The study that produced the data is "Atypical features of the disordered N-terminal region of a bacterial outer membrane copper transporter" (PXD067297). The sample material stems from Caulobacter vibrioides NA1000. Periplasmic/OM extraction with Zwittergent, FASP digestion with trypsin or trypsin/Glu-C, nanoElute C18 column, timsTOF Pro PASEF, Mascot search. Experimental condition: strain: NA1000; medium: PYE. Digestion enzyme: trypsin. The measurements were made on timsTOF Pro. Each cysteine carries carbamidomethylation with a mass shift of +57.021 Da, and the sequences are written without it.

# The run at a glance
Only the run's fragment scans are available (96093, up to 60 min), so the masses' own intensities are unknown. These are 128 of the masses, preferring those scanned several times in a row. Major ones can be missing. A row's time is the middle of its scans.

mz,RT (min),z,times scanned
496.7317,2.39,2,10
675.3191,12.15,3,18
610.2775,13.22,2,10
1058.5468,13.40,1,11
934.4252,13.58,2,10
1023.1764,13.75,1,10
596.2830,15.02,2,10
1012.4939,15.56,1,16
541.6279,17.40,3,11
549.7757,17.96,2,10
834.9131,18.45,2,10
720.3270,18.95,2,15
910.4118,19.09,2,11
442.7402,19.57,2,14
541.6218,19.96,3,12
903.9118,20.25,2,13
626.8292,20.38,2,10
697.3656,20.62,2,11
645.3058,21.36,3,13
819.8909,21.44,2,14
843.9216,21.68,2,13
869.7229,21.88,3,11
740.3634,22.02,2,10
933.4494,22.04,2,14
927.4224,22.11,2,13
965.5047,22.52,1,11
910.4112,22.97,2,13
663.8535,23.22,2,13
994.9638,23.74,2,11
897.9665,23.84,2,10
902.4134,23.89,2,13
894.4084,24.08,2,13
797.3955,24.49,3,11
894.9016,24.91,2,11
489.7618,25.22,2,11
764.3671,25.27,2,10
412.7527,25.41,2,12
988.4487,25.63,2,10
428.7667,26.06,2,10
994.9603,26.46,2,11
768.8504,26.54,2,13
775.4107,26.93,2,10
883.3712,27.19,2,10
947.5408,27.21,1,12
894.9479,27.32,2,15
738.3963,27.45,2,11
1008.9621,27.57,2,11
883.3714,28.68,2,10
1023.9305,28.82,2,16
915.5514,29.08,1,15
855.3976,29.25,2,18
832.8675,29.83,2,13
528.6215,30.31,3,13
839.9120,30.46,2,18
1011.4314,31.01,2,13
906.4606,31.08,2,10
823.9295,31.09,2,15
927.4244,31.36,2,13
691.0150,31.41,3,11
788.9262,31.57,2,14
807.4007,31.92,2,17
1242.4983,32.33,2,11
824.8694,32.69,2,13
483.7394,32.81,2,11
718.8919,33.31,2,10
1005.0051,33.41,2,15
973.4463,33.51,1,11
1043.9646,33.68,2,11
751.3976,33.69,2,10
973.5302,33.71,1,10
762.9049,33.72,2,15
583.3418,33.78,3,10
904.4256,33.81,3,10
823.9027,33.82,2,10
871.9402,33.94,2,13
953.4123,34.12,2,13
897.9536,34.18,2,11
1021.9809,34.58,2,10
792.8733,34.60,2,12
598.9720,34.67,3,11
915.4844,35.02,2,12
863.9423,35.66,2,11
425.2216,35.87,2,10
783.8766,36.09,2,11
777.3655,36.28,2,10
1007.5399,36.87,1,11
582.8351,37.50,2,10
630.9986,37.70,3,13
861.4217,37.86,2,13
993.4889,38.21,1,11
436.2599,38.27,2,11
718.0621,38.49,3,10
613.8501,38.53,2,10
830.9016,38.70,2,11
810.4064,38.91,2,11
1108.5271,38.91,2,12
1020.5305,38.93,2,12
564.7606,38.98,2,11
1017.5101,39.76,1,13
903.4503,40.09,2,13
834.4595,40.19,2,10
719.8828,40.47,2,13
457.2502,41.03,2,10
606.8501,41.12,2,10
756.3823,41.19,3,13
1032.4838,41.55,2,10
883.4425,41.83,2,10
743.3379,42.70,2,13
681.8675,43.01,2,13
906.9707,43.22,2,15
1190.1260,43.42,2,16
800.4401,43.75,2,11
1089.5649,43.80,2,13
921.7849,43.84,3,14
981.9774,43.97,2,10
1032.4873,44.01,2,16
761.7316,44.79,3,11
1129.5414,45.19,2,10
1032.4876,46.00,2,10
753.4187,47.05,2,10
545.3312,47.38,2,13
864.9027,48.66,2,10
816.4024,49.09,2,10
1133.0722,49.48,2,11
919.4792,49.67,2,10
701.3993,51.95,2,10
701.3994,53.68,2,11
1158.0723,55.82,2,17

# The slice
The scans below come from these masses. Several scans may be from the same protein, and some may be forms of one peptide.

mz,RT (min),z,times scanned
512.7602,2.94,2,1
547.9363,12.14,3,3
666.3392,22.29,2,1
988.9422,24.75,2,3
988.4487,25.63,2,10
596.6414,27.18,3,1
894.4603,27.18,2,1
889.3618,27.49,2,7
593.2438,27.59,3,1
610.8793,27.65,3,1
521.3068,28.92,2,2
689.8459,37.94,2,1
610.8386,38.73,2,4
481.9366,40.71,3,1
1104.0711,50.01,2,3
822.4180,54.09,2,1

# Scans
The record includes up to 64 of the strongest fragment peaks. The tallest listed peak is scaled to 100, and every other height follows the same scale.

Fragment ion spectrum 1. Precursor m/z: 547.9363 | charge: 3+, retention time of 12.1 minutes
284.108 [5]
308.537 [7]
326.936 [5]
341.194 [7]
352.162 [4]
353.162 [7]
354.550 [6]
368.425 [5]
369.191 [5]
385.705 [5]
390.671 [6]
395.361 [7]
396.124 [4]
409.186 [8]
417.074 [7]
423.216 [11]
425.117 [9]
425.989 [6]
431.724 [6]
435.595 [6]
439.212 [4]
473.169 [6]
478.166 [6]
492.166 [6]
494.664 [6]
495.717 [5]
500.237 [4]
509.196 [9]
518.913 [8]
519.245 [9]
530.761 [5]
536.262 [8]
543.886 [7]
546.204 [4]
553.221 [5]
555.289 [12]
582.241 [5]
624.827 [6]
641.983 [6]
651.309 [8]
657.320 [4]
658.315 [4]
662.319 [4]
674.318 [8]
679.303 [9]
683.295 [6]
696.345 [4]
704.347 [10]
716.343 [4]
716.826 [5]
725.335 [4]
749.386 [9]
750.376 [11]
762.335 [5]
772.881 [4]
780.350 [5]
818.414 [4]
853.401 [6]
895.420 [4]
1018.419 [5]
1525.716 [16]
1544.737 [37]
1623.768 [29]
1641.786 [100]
Proposed peptide: unidentified

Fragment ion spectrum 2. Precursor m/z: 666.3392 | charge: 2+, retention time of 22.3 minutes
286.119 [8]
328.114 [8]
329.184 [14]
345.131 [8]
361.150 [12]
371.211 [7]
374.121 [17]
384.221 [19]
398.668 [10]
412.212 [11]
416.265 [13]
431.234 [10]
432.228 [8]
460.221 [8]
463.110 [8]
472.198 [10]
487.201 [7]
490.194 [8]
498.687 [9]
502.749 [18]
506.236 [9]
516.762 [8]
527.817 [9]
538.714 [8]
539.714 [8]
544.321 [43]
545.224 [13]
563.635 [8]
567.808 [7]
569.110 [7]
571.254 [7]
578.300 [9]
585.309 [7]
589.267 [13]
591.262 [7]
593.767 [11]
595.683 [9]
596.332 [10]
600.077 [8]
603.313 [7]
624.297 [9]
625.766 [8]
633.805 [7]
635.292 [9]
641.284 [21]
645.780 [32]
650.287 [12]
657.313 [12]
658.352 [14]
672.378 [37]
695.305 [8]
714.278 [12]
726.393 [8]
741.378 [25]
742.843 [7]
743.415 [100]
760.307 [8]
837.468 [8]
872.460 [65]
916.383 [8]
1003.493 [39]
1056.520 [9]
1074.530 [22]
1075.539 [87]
Proposed peptide: SAVAMEAQQIQR (99%)
Protein: TonB-dependent receptor (CCNA_00759, A0A0H3C4J3)
Assignments:
329.184  b4+
416.265  y3+
432.228  a5+
460.221  b5+
544.321  y4+
571.254  b6-H2O+
578.300  y10-H2O++
589.267  b6+
672.378  y5+
726.393  y6-NH3+
743.415  y6+
872.460  y7+
1003.493  y8+
1056.520  y9-H2O+
1074.530  y9+

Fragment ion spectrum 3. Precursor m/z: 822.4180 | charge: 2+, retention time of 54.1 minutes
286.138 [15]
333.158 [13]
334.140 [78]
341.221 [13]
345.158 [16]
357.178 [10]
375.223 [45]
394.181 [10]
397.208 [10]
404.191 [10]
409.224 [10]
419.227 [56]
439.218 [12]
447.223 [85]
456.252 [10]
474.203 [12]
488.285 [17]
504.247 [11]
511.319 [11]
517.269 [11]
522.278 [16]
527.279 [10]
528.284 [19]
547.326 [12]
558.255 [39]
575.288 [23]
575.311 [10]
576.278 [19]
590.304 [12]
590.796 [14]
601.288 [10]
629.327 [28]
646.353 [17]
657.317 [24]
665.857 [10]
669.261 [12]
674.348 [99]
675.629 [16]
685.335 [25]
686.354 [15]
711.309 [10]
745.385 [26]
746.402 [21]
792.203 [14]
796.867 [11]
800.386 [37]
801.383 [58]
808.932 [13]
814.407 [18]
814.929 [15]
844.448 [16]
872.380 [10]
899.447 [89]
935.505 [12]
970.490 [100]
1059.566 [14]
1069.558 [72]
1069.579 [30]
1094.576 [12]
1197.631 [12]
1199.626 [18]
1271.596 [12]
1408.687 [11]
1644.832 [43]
Proposed peptide: FADLQVAVDYFDIK (99%)
Protein: TonB-dependent outer membrane receptor (CCNA_01155, A0A0H3C8S1)
Assignments:
286.138  internal-AVD
334.140  b3+
341.221  internal-LQV
357.178  internal-DLQ
375.223  y3+
419.227  a4+
447.223  b4+
558.255  b5-NH3+
575.288  b5+
590.304  y10-H2O++
590.796  y10-NH3++
646.353  a6+
657.317  b6-NH3+
674.348  b6+
745.385  b7+
800.386  y6+
844.448  b8+
899.447  y7+
970.490  y8+
1069.558  y9+
1197.631  y10+
1408.687  y12-NH3+

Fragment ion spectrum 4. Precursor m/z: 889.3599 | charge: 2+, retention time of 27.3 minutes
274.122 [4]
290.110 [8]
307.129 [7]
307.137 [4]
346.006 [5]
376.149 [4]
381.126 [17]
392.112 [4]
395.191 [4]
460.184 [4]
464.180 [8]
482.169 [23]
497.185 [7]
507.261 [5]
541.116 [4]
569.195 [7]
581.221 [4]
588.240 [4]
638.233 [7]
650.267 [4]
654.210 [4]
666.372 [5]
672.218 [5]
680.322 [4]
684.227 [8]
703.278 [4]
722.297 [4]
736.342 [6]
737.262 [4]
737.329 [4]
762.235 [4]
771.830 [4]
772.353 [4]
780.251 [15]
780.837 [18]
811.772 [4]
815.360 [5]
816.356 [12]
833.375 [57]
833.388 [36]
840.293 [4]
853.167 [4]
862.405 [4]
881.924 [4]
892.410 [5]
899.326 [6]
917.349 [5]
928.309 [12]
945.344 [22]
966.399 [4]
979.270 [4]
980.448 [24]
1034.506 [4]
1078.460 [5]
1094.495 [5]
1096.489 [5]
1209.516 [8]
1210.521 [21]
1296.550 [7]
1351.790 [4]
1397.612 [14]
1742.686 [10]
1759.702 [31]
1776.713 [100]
Proposed peptide: GCYTSDNFPNDSLCK (99%)
Protein: TonB-dependent outer membrane receptor (CCNA_01155, A0A0H3C8S1)
Assignments:
381.126  b3+
464.180  internal-SDNF
482.169  b4+
507.261  y4+
569.195  b5+
684.227  b6+
736.342  y6+
771.830  y13-H2O++
780.251  b7-H2O+
780.837  y13++
815.360  y7-H2O+
816.356  y7-NH3+
833.388  y7+
917.349  a8+
928.309  b8-NH3+
945.344  b8+
980.448  y8+
1094.495  y9+
1209.516  y10+
1296.550  y11+
1397.612  y12+

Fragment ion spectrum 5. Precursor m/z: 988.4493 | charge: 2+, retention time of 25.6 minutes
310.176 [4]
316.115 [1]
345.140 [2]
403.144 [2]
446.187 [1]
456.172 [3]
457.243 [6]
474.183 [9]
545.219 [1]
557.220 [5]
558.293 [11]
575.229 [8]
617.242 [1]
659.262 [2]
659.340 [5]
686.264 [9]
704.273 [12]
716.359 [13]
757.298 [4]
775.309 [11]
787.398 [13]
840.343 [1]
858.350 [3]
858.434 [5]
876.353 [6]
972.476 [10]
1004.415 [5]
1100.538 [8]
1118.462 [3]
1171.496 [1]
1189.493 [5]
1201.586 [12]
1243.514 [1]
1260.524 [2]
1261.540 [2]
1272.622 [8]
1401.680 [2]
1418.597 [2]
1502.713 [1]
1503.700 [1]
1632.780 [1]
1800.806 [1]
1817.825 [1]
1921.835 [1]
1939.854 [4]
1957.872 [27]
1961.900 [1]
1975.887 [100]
Proposed peptide: ASDAETEATQNAAGTTFYK (99%)
Protein: TonB-dependent outer membrane receptor (CCNA_01155, A0A0H3C8S1)
Assignments:
310.176  y2+
316.115  internal-DAE
345.140  b4+
403.144  internal-SDAE
446.187  a5+
456.172  b5-H2O+
457.243  y3+
474.183  b5+
557.220  b6-H2O+
558.293  y4+
575.229  b6+
659.340  y5+
686.264  b7-H2O+
704.273  b7+
716.359  y6+
757.298  b8-H2O+
775.309  b8+
787.398  y7+
858.350  b9-H2O+
858.434  y8+
876.353  b9+
972.476  y9+
1004.415  b10+
1100.538  y10+
1118.462  b11+
1171.496  b12-H2O+
1189.493  b12+
1201.586  y11+
1243.514  b13-NH3+
1260.524  b13+
1272.622  y12+
1418.597  b15+
1502.713  y14+
1800.806  y17-NH3+
1817.825  y17+
1975.887  precursor+

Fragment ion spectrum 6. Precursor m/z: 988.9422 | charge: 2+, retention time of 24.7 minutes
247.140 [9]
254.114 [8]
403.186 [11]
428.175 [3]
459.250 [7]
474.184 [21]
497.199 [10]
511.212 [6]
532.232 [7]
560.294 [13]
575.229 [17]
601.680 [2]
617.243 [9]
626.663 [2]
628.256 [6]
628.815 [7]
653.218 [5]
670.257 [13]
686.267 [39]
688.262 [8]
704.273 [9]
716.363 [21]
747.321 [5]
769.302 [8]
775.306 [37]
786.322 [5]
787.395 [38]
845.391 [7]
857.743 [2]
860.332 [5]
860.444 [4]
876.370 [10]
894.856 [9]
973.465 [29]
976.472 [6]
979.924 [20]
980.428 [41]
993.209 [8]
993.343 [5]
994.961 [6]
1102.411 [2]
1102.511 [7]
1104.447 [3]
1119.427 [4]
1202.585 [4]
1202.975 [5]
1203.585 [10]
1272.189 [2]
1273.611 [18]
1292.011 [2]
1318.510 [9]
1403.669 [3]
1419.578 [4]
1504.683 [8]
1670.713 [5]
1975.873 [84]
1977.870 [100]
Relative to scan 5, the neutral mass is about 0.99 Da heavier. The peaks in common include scan 5's b5+, b6+, b7+, b8+, b9+, y6+ and y7+. Moved by the same mass: that scan's b11+ to 1119.427, b15+ to 1419.578, y9+ to 973.465, y11+ to 1202.585, y12+ to 1273.611.
Proposed peptide: ASDAETEATQN[Deamidated]AAGTTFYK (98%)
Protein: TonB-dependent outer membrane receptor (CCNA_01155, A0A0H3C8S1)
Assignments:
403.186  internal-TEAT
474.184  b5+
575.229  b6+
686.267  b7-H2O+
704.273  b7+
716.363  y6+
747.321  a8+
775.306  b8+
787.395  y7+
876.370  b9+
973.465  y9+
979.924  precursor-H2O++
980.428  precursor-NH3++
1102.411  b11-NH3+
1119.427  b11+
1202.585  y11+
1273.611  y12+
1419.578  b15+

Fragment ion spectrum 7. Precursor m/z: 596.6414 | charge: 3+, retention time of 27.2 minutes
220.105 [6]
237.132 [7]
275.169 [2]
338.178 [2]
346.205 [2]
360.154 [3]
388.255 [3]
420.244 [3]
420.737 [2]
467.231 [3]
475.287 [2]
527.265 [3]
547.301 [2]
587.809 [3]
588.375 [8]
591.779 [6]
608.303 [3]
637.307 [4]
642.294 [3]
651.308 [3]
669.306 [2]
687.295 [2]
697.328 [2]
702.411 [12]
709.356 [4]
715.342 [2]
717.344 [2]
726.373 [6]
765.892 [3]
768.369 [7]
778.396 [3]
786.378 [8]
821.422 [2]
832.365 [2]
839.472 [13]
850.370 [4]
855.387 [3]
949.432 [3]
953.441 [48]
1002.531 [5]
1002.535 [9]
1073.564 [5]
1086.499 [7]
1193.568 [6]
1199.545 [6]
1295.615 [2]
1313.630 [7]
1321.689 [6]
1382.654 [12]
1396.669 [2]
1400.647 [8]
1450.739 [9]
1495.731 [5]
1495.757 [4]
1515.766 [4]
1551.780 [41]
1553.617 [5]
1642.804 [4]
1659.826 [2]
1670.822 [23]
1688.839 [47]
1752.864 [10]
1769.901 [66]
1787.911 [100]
Proposed peptide: VHTEFTAYHNISLQK (50%); else VHTEFTAYHNLSLQK (50%)
I/L variants: identical fragment masses.
Protein: TonB-dependent outer membrane receptor (CCNA_01155, A0A0H3C8S1)
Assignments (first sequence):
237.132  b2+
275.169  y2+
338.178  b3+
388.255  y3+
420.244  y7++
467.231  b4+
475.287  y4+
587.809  y10++
588.375  y5+
591.779  b10-H2O++
697.328  b6-H2O+
702.411  y6+
715.342  b6+
717.344  y12-NH3++
768.369  b7-H2O+
786.378  b7+
839.472  y7+
949.432  b8+
1002.535  y8+
1073.564  y9+
1086.499  b9+
1295.615  b11-H2O+
1313.630  b11+
1321.689  y11+
1382.654  b12-H2O+
1400.647  b12+
1450.739  y12+
1495.731  b13-H2O+
1551.780  y13+
1670.822  y14-H2O+
1688.839  y14+
1787.911  precursor+

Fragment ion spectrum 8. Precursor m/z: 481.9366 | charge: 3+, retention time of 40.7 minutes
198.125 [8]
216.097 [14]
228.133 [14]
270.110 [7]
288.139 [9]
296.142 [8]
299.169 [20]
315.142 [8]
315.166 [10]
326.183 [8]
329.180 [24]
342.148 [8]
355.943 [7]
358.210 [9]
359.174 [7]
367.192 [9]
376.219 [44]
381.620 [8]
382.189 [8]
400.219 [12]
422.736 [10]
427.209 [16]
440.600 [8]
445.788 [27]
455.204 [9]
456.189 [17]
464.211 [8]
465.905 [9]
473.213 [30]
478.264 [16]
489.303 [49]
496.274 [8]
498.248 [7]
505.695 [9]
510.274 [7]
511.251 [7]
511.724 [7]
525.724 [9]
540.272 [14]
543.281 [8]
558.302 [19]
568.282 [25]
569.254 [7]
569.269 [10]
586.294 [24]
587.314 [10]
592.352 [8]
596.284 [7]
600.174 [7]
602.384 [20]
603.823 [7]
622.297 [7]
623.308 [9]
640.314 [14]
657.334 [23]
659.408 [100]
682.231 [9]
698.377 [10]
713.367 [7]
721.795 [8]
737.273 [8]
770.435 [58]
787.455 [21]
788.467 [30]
Proposed peptide: WATNLAQGLITQK (99%)
Protein: TonB-dependent outer membrane receptor (CCNA_01155, A0A0H3C8S1)
Assignments:
216.097  internal-TN
228.133  internal-NL
299.169  internal-NLA
329.180  internal-TNL
358.210  y3-H2O+
359.174  b3+
376.219  y3+
400.219  internal-ATNL
455.204  b4-H2O+
456.189  b4-NH3+
473.213  b4+
489.303  y4+
558.302  a5+
568.282  b5-H2O+
569.269  b5-NH3+
586.294  b5+
602.384  y5+
640.314  b6-NH3+
657.334  b6+
659.408  y6+
770.435  y7-NH3+
787.455  y7+

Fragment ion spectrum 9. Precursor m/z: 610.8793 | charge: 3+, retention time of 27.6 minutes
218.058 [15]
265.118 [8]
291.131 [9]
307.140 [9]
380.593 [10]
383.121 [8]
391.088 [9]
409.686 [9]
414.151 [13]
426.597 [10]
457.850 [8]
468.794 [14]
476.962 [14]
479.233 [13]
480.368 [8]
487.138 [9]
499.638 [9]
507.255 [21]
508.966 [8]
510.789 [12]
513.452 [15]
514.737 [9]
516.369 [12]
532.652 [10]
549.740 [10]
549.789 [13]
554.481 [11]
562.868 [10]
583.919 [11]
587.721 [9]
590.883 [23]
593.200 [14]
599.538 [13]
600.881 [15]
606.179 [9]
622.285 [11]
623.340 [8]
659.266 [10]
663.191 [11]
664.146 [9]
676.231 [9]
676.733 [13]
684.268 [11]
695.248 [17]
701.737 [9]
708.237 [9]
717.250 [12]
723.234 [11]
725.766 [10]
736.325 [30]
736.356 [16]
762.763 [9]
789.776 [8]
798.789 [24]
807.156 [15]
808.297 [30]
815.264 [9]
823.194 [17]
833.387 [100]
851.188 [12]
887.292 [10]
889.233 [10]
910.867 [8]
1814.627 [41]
Against scan 4, this peptide measures about 52.91 Da heavier. Shared peaks include that scan's y4+, y6+ and y7+.
Proposed peptide: GCYTSDNFPNDSLCK with an iron(III) ion in place of three protons (+52.911 Da); the site is not settled (90%)
Protein: TonB-dependent outer membrane receptor (CCNA_01155, A0A0H3C8S1)
Assignments:
218.058  b2+
307.140  y2+
507.255  y4+
622.285  y5+
717.250  y12-NH3++
725.766  y12++
736.325  y6+
798.789  y13-NH3++
833.387  y7+
851.188  b7+
887.292  y14++

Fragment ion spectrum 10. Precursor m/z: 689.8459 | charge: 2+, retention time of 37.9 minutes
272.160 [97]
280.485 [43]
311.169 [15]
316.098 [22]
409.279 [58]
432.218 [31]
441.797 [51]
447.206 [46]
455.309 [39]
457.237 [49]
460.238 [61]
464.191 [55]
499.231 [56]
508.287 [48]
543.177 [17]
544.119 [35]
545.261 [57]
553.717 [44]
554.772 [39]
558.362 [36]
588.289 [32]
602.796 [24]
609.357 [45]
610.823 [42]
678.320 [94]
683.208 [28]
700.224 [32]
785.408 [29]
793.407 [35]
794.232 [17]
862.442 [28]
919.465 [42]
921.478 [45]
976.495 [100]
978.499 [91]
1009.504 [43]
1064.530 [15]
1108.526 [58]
Proposed peptide: SALMGGALTLCER (99%)
Protein: GNAT family N-acetyltransferase (CCNA_02239, A0A0H3C9C0)
Assignments:
272.160  b3+
460.238  y8++
464.191  y3+
499.231  b6-H2O+
545.261  y10-H2O++
588.289  b7+
678.320  y5+
862.442  y7+
919.465  y8+
976.495  y9+

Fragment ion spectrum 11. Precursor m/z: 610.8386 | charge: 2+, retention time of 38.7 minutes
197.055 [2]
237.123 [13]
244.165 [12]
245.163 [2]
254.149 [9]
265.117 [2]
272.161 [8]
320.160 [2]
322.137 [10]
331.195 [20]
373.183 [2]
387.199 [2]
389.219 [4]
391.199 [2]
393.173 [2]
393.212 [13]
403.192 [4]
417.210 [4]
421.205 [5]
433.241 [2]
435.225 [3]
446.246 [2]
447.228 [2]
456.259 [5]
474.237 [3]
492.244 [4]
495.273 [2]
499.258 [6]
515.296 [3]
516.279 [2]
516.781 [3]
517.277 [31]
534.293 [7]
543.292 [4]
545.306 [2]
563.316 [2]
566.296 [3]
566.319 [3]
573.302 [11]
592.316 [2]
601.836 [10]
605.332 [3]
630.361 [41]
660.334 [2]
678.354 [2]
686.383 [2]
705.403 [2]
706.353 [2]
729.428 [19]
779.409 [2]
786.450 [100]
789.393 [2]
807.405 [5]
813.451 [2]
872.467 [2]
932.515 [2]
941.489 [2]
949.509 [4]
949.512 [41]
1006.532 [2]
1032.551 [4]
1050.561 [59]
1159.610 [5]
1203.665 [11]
Proposed peptide: AVTYGVIWSPK (99%)
Protein: TonB-dependent outer membrane receptor (CCNA_01155, A0A0H3C8S1)
Assignments:
237.123  internal-TY-CO
244.165  y2+
254.149  b3-H2O+
265.117  internal-TY
272.161  b3+
320.160  internal-YGV
322.137  internal-TYG
331.195  y3+
387.199  internal-IWS
417.210  b4-H2O+
421.205  internal-VTYG
433.241  internal-YGVI
435.225  b4+
456.259  internal-GVIW
474.237  b5-H2O+
492.244  b5+
516.781  y9-H2O++
517.277  y4+
573.302  b6-H2O+
601.836  precursor-H2O++
630.361  y5+
686.383  b7-H2O+
729.428  y6+
786.450  y7+
872.467  b8-H2O+
949.512  y8+
1032.551  y9-H2O+
1050.561  y9+

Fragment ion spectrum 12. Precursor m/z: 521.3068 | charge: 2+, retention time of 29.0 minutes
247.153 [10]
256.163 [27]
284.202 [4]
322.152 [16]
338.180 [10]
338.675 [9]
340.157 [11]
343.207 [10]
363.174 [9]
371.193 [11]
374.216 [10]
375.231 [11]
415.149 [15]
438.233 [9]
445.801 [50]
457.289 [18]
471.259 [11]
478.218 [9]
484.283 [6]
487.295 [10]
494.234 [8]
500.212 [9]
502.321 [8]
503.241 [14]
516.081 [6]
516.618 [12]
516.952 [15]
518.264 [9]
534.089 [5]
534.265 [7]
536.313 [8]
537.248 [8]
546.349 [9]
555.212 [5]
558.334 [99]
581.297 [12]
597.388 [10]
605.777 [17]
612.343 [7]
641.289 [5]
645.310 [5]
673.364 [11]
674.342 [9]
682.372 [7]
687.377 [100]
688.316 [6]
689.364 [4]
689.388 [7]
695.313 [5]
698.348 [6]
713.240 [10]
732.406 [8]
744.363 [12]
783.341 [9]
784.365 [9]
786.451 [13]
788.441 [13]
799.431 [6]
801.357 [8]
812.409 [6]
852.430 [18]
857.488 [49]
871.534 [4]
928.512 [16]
Proposed peptide: LAAVEALQAR (99%)
Protein: PSK-family transcription factor (CCNA_00676, A0A0H3C609)
Assignments:
256.163  b3+
371.193  internal-AAVE
374.216  y3+
484.283  b5+
487.295  y4+
558.334  y5+
687.377  y6+
786.451  y7+
857.488  y8+
928.512  y9+

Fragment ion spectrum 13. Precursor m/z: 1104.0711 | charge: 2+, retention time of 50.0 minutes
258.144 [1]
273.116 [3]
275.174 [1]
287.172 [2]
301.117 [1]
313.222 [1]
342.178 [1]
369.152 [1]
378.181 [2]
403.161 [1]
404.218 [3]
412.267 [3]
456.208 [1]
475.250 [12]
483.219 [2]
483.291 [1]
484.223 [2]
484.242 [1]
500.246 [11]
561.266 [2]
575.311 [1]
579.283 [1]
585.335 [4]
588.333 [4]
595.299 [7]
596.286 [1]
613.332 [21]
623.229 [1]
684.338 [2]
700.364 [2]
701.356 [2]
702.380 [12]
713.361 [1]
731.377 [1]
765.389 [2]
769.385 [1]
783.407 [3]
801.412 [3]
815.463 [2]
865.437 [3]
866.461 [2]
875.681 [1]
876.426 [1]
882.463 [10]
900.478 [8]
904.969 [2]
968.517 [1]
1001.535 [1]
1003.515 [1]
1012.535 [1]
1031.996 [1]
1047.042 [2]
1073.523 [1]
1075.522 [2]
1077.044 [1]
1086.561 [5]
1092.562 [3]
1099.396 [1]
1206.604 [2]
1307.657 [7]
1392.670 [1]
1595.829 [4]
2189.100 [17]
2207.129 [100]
Proposed peptide: NASNLISTVTNNYINIAEQK (99%)
Protein: TonB-dependent outer membrane receptor (CCNA_01155, A0A0H3C8S1)
Assignments:
258.144  y2-NH3+
273.116  b3+
275.174  y2+
369.152  b4-H2O+
404.218  y3+
475.250  y4+
483.219  b5-NH3+
500.246  b5+
585.335  a6+
588.333  y5+
595.299  y10-NH3++
613.332  b6+
700.364  b7+
702.380  y6+
783.407  b8-H2O+
801.412  b8+
815.463  y7+
882.463  b9-H2O+
900.478  b9+
1001.535  b10+
1047.042  y19++
1075.522  y9-NH3+
1092.562  y9+
1206.604  y10+
1307.657  y11+
1392.670  b13+
2207.129  precursor+

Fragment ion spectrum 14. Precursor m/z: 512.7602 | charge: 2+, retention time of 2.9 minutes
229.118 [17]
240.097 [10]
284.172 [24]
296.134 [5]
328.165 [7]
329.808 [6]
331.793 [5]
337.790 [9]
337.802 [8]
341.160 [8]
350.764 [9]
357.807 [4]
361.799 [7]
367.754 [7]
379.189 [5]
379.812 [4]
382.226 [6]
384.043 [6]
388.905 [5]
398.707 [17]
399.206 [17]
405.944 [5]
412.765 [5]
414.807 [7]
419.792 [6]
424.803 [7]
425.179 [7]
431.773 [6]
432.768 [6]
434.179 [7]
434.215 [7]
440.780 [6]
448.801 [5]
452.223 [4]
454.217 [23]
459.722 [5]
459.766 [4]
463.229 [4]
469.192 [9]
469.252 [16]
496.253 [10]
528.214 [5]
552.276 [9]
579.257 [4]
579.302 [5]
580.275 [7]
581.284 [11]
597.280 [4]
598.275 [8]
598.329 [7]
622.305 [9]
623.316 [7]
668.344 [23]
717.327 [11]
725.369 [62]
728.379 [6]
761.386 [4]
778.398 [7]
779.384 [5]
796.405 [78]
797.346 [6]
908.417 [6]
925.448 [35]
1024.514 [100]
Proposed peptide: VEAGAQGQHK (99%)
Protein: GNAT family N-acetyltransferase (CCNA_02239, A0A0H3C9C0)
Assignments:
229.118  b2+
284.172  y2+
398.707  y8++
399.206  y8++ iso1
452.223  y4-NH3+
463.229  y9++
469.252  y4+
668.344  y6+
725.369  y7+
779.384  y8-NH3+
796.405  y8+
908.417  y9-NH3+
925.448  y9+
1024.514  precursor+

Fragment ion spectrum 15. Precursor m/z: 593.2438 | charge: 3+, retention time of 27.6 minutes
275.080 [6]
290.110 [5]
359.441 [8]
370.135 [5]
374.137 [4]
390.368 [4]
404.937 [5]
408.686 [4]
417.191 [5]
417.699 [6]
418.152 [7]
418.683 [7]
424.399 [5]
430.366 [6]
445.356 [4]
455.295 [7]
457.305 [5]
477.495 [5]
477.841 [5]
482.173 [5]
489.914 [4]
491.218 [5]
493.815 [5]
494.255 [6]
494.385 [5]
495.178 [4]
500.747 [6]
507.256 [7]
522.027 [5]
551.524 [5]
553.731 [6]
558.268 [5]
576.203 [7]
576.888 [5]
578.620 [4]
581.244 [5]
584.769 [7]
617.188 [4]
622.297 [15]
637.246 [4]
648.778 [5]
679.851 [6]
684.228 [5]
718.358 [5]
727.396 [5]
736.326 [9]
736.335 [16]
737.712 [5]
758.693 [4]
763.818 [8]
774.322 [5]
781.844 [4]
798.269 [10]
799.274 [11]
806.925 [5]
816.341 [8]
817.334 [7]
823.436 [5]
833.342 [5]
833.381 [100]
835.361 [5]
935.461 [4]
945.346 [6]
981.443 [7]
Same neutral mass as scan 4, in a different charge state and at about the same time. Recurring here: that scan's b4+, b6+, b8+, y4+, y6+ and y7+.
Proposed peptide: GCYTSDNFPNDSLCK (99%)
Protein: TonB-dependent outer membrane receptor (CCNA_01155, A0A0H3C8S1)
Assignments:
408.686  y7-NH3++
417.191  y7++
482.173  b4+
507.256  y4+
622.297  y5+
648.778  y11++
684.228  b6+
736.326  y6+
798.269  b7+
816.341  y7-NH3+
833.381  y7+
945.346  b8+

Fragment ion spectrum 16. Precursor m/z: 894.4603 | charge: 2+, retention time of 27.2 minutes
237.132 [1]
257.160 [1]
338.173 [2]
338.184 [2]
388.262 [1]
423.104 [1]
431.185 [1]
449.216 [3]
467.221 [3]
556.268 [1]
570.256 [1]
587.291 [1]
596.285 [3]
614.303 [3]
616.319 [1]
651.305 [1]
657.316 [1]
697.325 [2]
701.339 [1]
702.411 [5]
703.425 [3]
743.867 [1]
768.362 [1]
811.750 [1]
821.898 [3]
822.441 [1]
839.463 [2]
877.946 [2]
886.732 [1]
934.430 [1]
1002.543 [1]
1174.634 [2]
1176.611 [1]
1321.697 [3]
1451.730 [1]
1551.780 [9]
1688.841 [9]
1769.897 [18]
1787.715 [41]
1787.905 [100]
Proposed peptide: VHTEFTAYHNISLQK (50%); else VHTEFTAYHNLSLQK (50%)
I/L variants: identical fragment masses.
Protein: TonB-dependent outer membrane receptor (CCNA_01155, A0A0H3C8S1)
Assignments (first sequence):
237.132  b2+
257.160  y2-H2O+
338.184  b3+
388.262  y3+
449.216  b4-H2O+
467.221  b4+
596.285  b5-H2O+
614.303  b5+
657.316  b11++
697.325  b6-H2O+
702.411  y6+
768.362  b7-H2O+
822.441  y7-NH3+
839.463  y7+
1002.543  y8+
1174.634  y10+
1321.697  y11+
1551.780  y13+
1688.841  y14+
1787.905  precursor+

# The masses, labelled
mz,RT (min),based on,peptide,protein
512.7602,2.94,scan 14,VEAGAQGQHK,GNAT family N-acetyltransferase (A0A0H3C9C0)
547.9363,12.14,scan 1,unknown,-
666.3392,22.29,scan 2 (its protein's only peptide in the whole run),SAVAMEAQQIQR,TonB-dependent receptor (A0A0H3C4J3) (rests on one peptide)
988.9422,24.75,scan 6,ASDAETEATQN[Deamidated]AAGTTFYK,TonB-dependent outer membrane receptor (A0A0H3C8S1)
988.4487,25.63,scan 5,ASDAETEATQNAAGTTFYK,TonB-dependent outer membrane receptor (A0A0H3C8S1)
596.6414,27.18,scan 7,VHTEFTAYHNISLQK (I or L uncertain),TonB-dependent outer membrane receptor (A0A0H3C8S1)
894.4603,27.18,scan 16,VHTEFTAYHNISLQK (I or L uncertain),TonB-dependent outer membrane receptor (A0A0H3C8S1)
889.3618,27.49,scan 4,GCYTSDNFPNDSLCK,TonB-dependent outer membrane receptor (A0A0H3C8S1)
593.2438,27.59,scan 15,GCYTSDNFPNDSLCK,TonB-dependent outer membrane receptor (A0A0H3C8S1)
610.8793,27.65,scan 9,"GCYTSDNFPNDSLCK, carrying an iron(III) ion in place of three protons (+52.911 Da) at an undetermined site",TonB-dependent outer membrane receptor (A0A0H3C8S1)
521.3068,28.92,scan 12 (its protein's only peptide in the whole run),LAAVEALQAR,PSK-family transcription factor (A0A0H3C609) (rests on one peptide)
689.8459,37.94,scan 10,SALMGGALTLCER,GNAT family N-acetyltransferase (A0A0H3C9C0)
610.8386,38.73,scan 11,AVTYGVIWSPK,TonB-dependent outer membrane receptor (A0A0H3C8S1)
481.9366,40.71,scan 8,WATNLAQGLITQK,TonB-dependent outer membrane receptor (A0A0H3C8S1)
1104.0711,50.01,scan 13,NASNLISTVTNNYINIAEQK,TonB-dependent outer membrane receptor (A0A0H3C8S1)
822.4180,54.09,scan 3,FADLQVAVDYFDIK,TonB-dependent outer membrane receptor (A0A0H3C8S1)

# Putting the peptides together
- Scans 3, 4, 5, 6, 7, 8, 9, 11, 13, 15 and 16: 7 peptides of TonB-dependent outer membrane receptor (CCNA_01155, A0A0H3C8S1). These scans cover residues 681-693, 732-756, 772-786, 791-810 and 888-921 of its 977 residues.
- Scans 10 and 14: 2 peptides of GNAT family N-acetyltransferase (CCNA_02239, A0A0H3C9C0). These scans cover residues 136-148 and 327-336 of its 390 residues.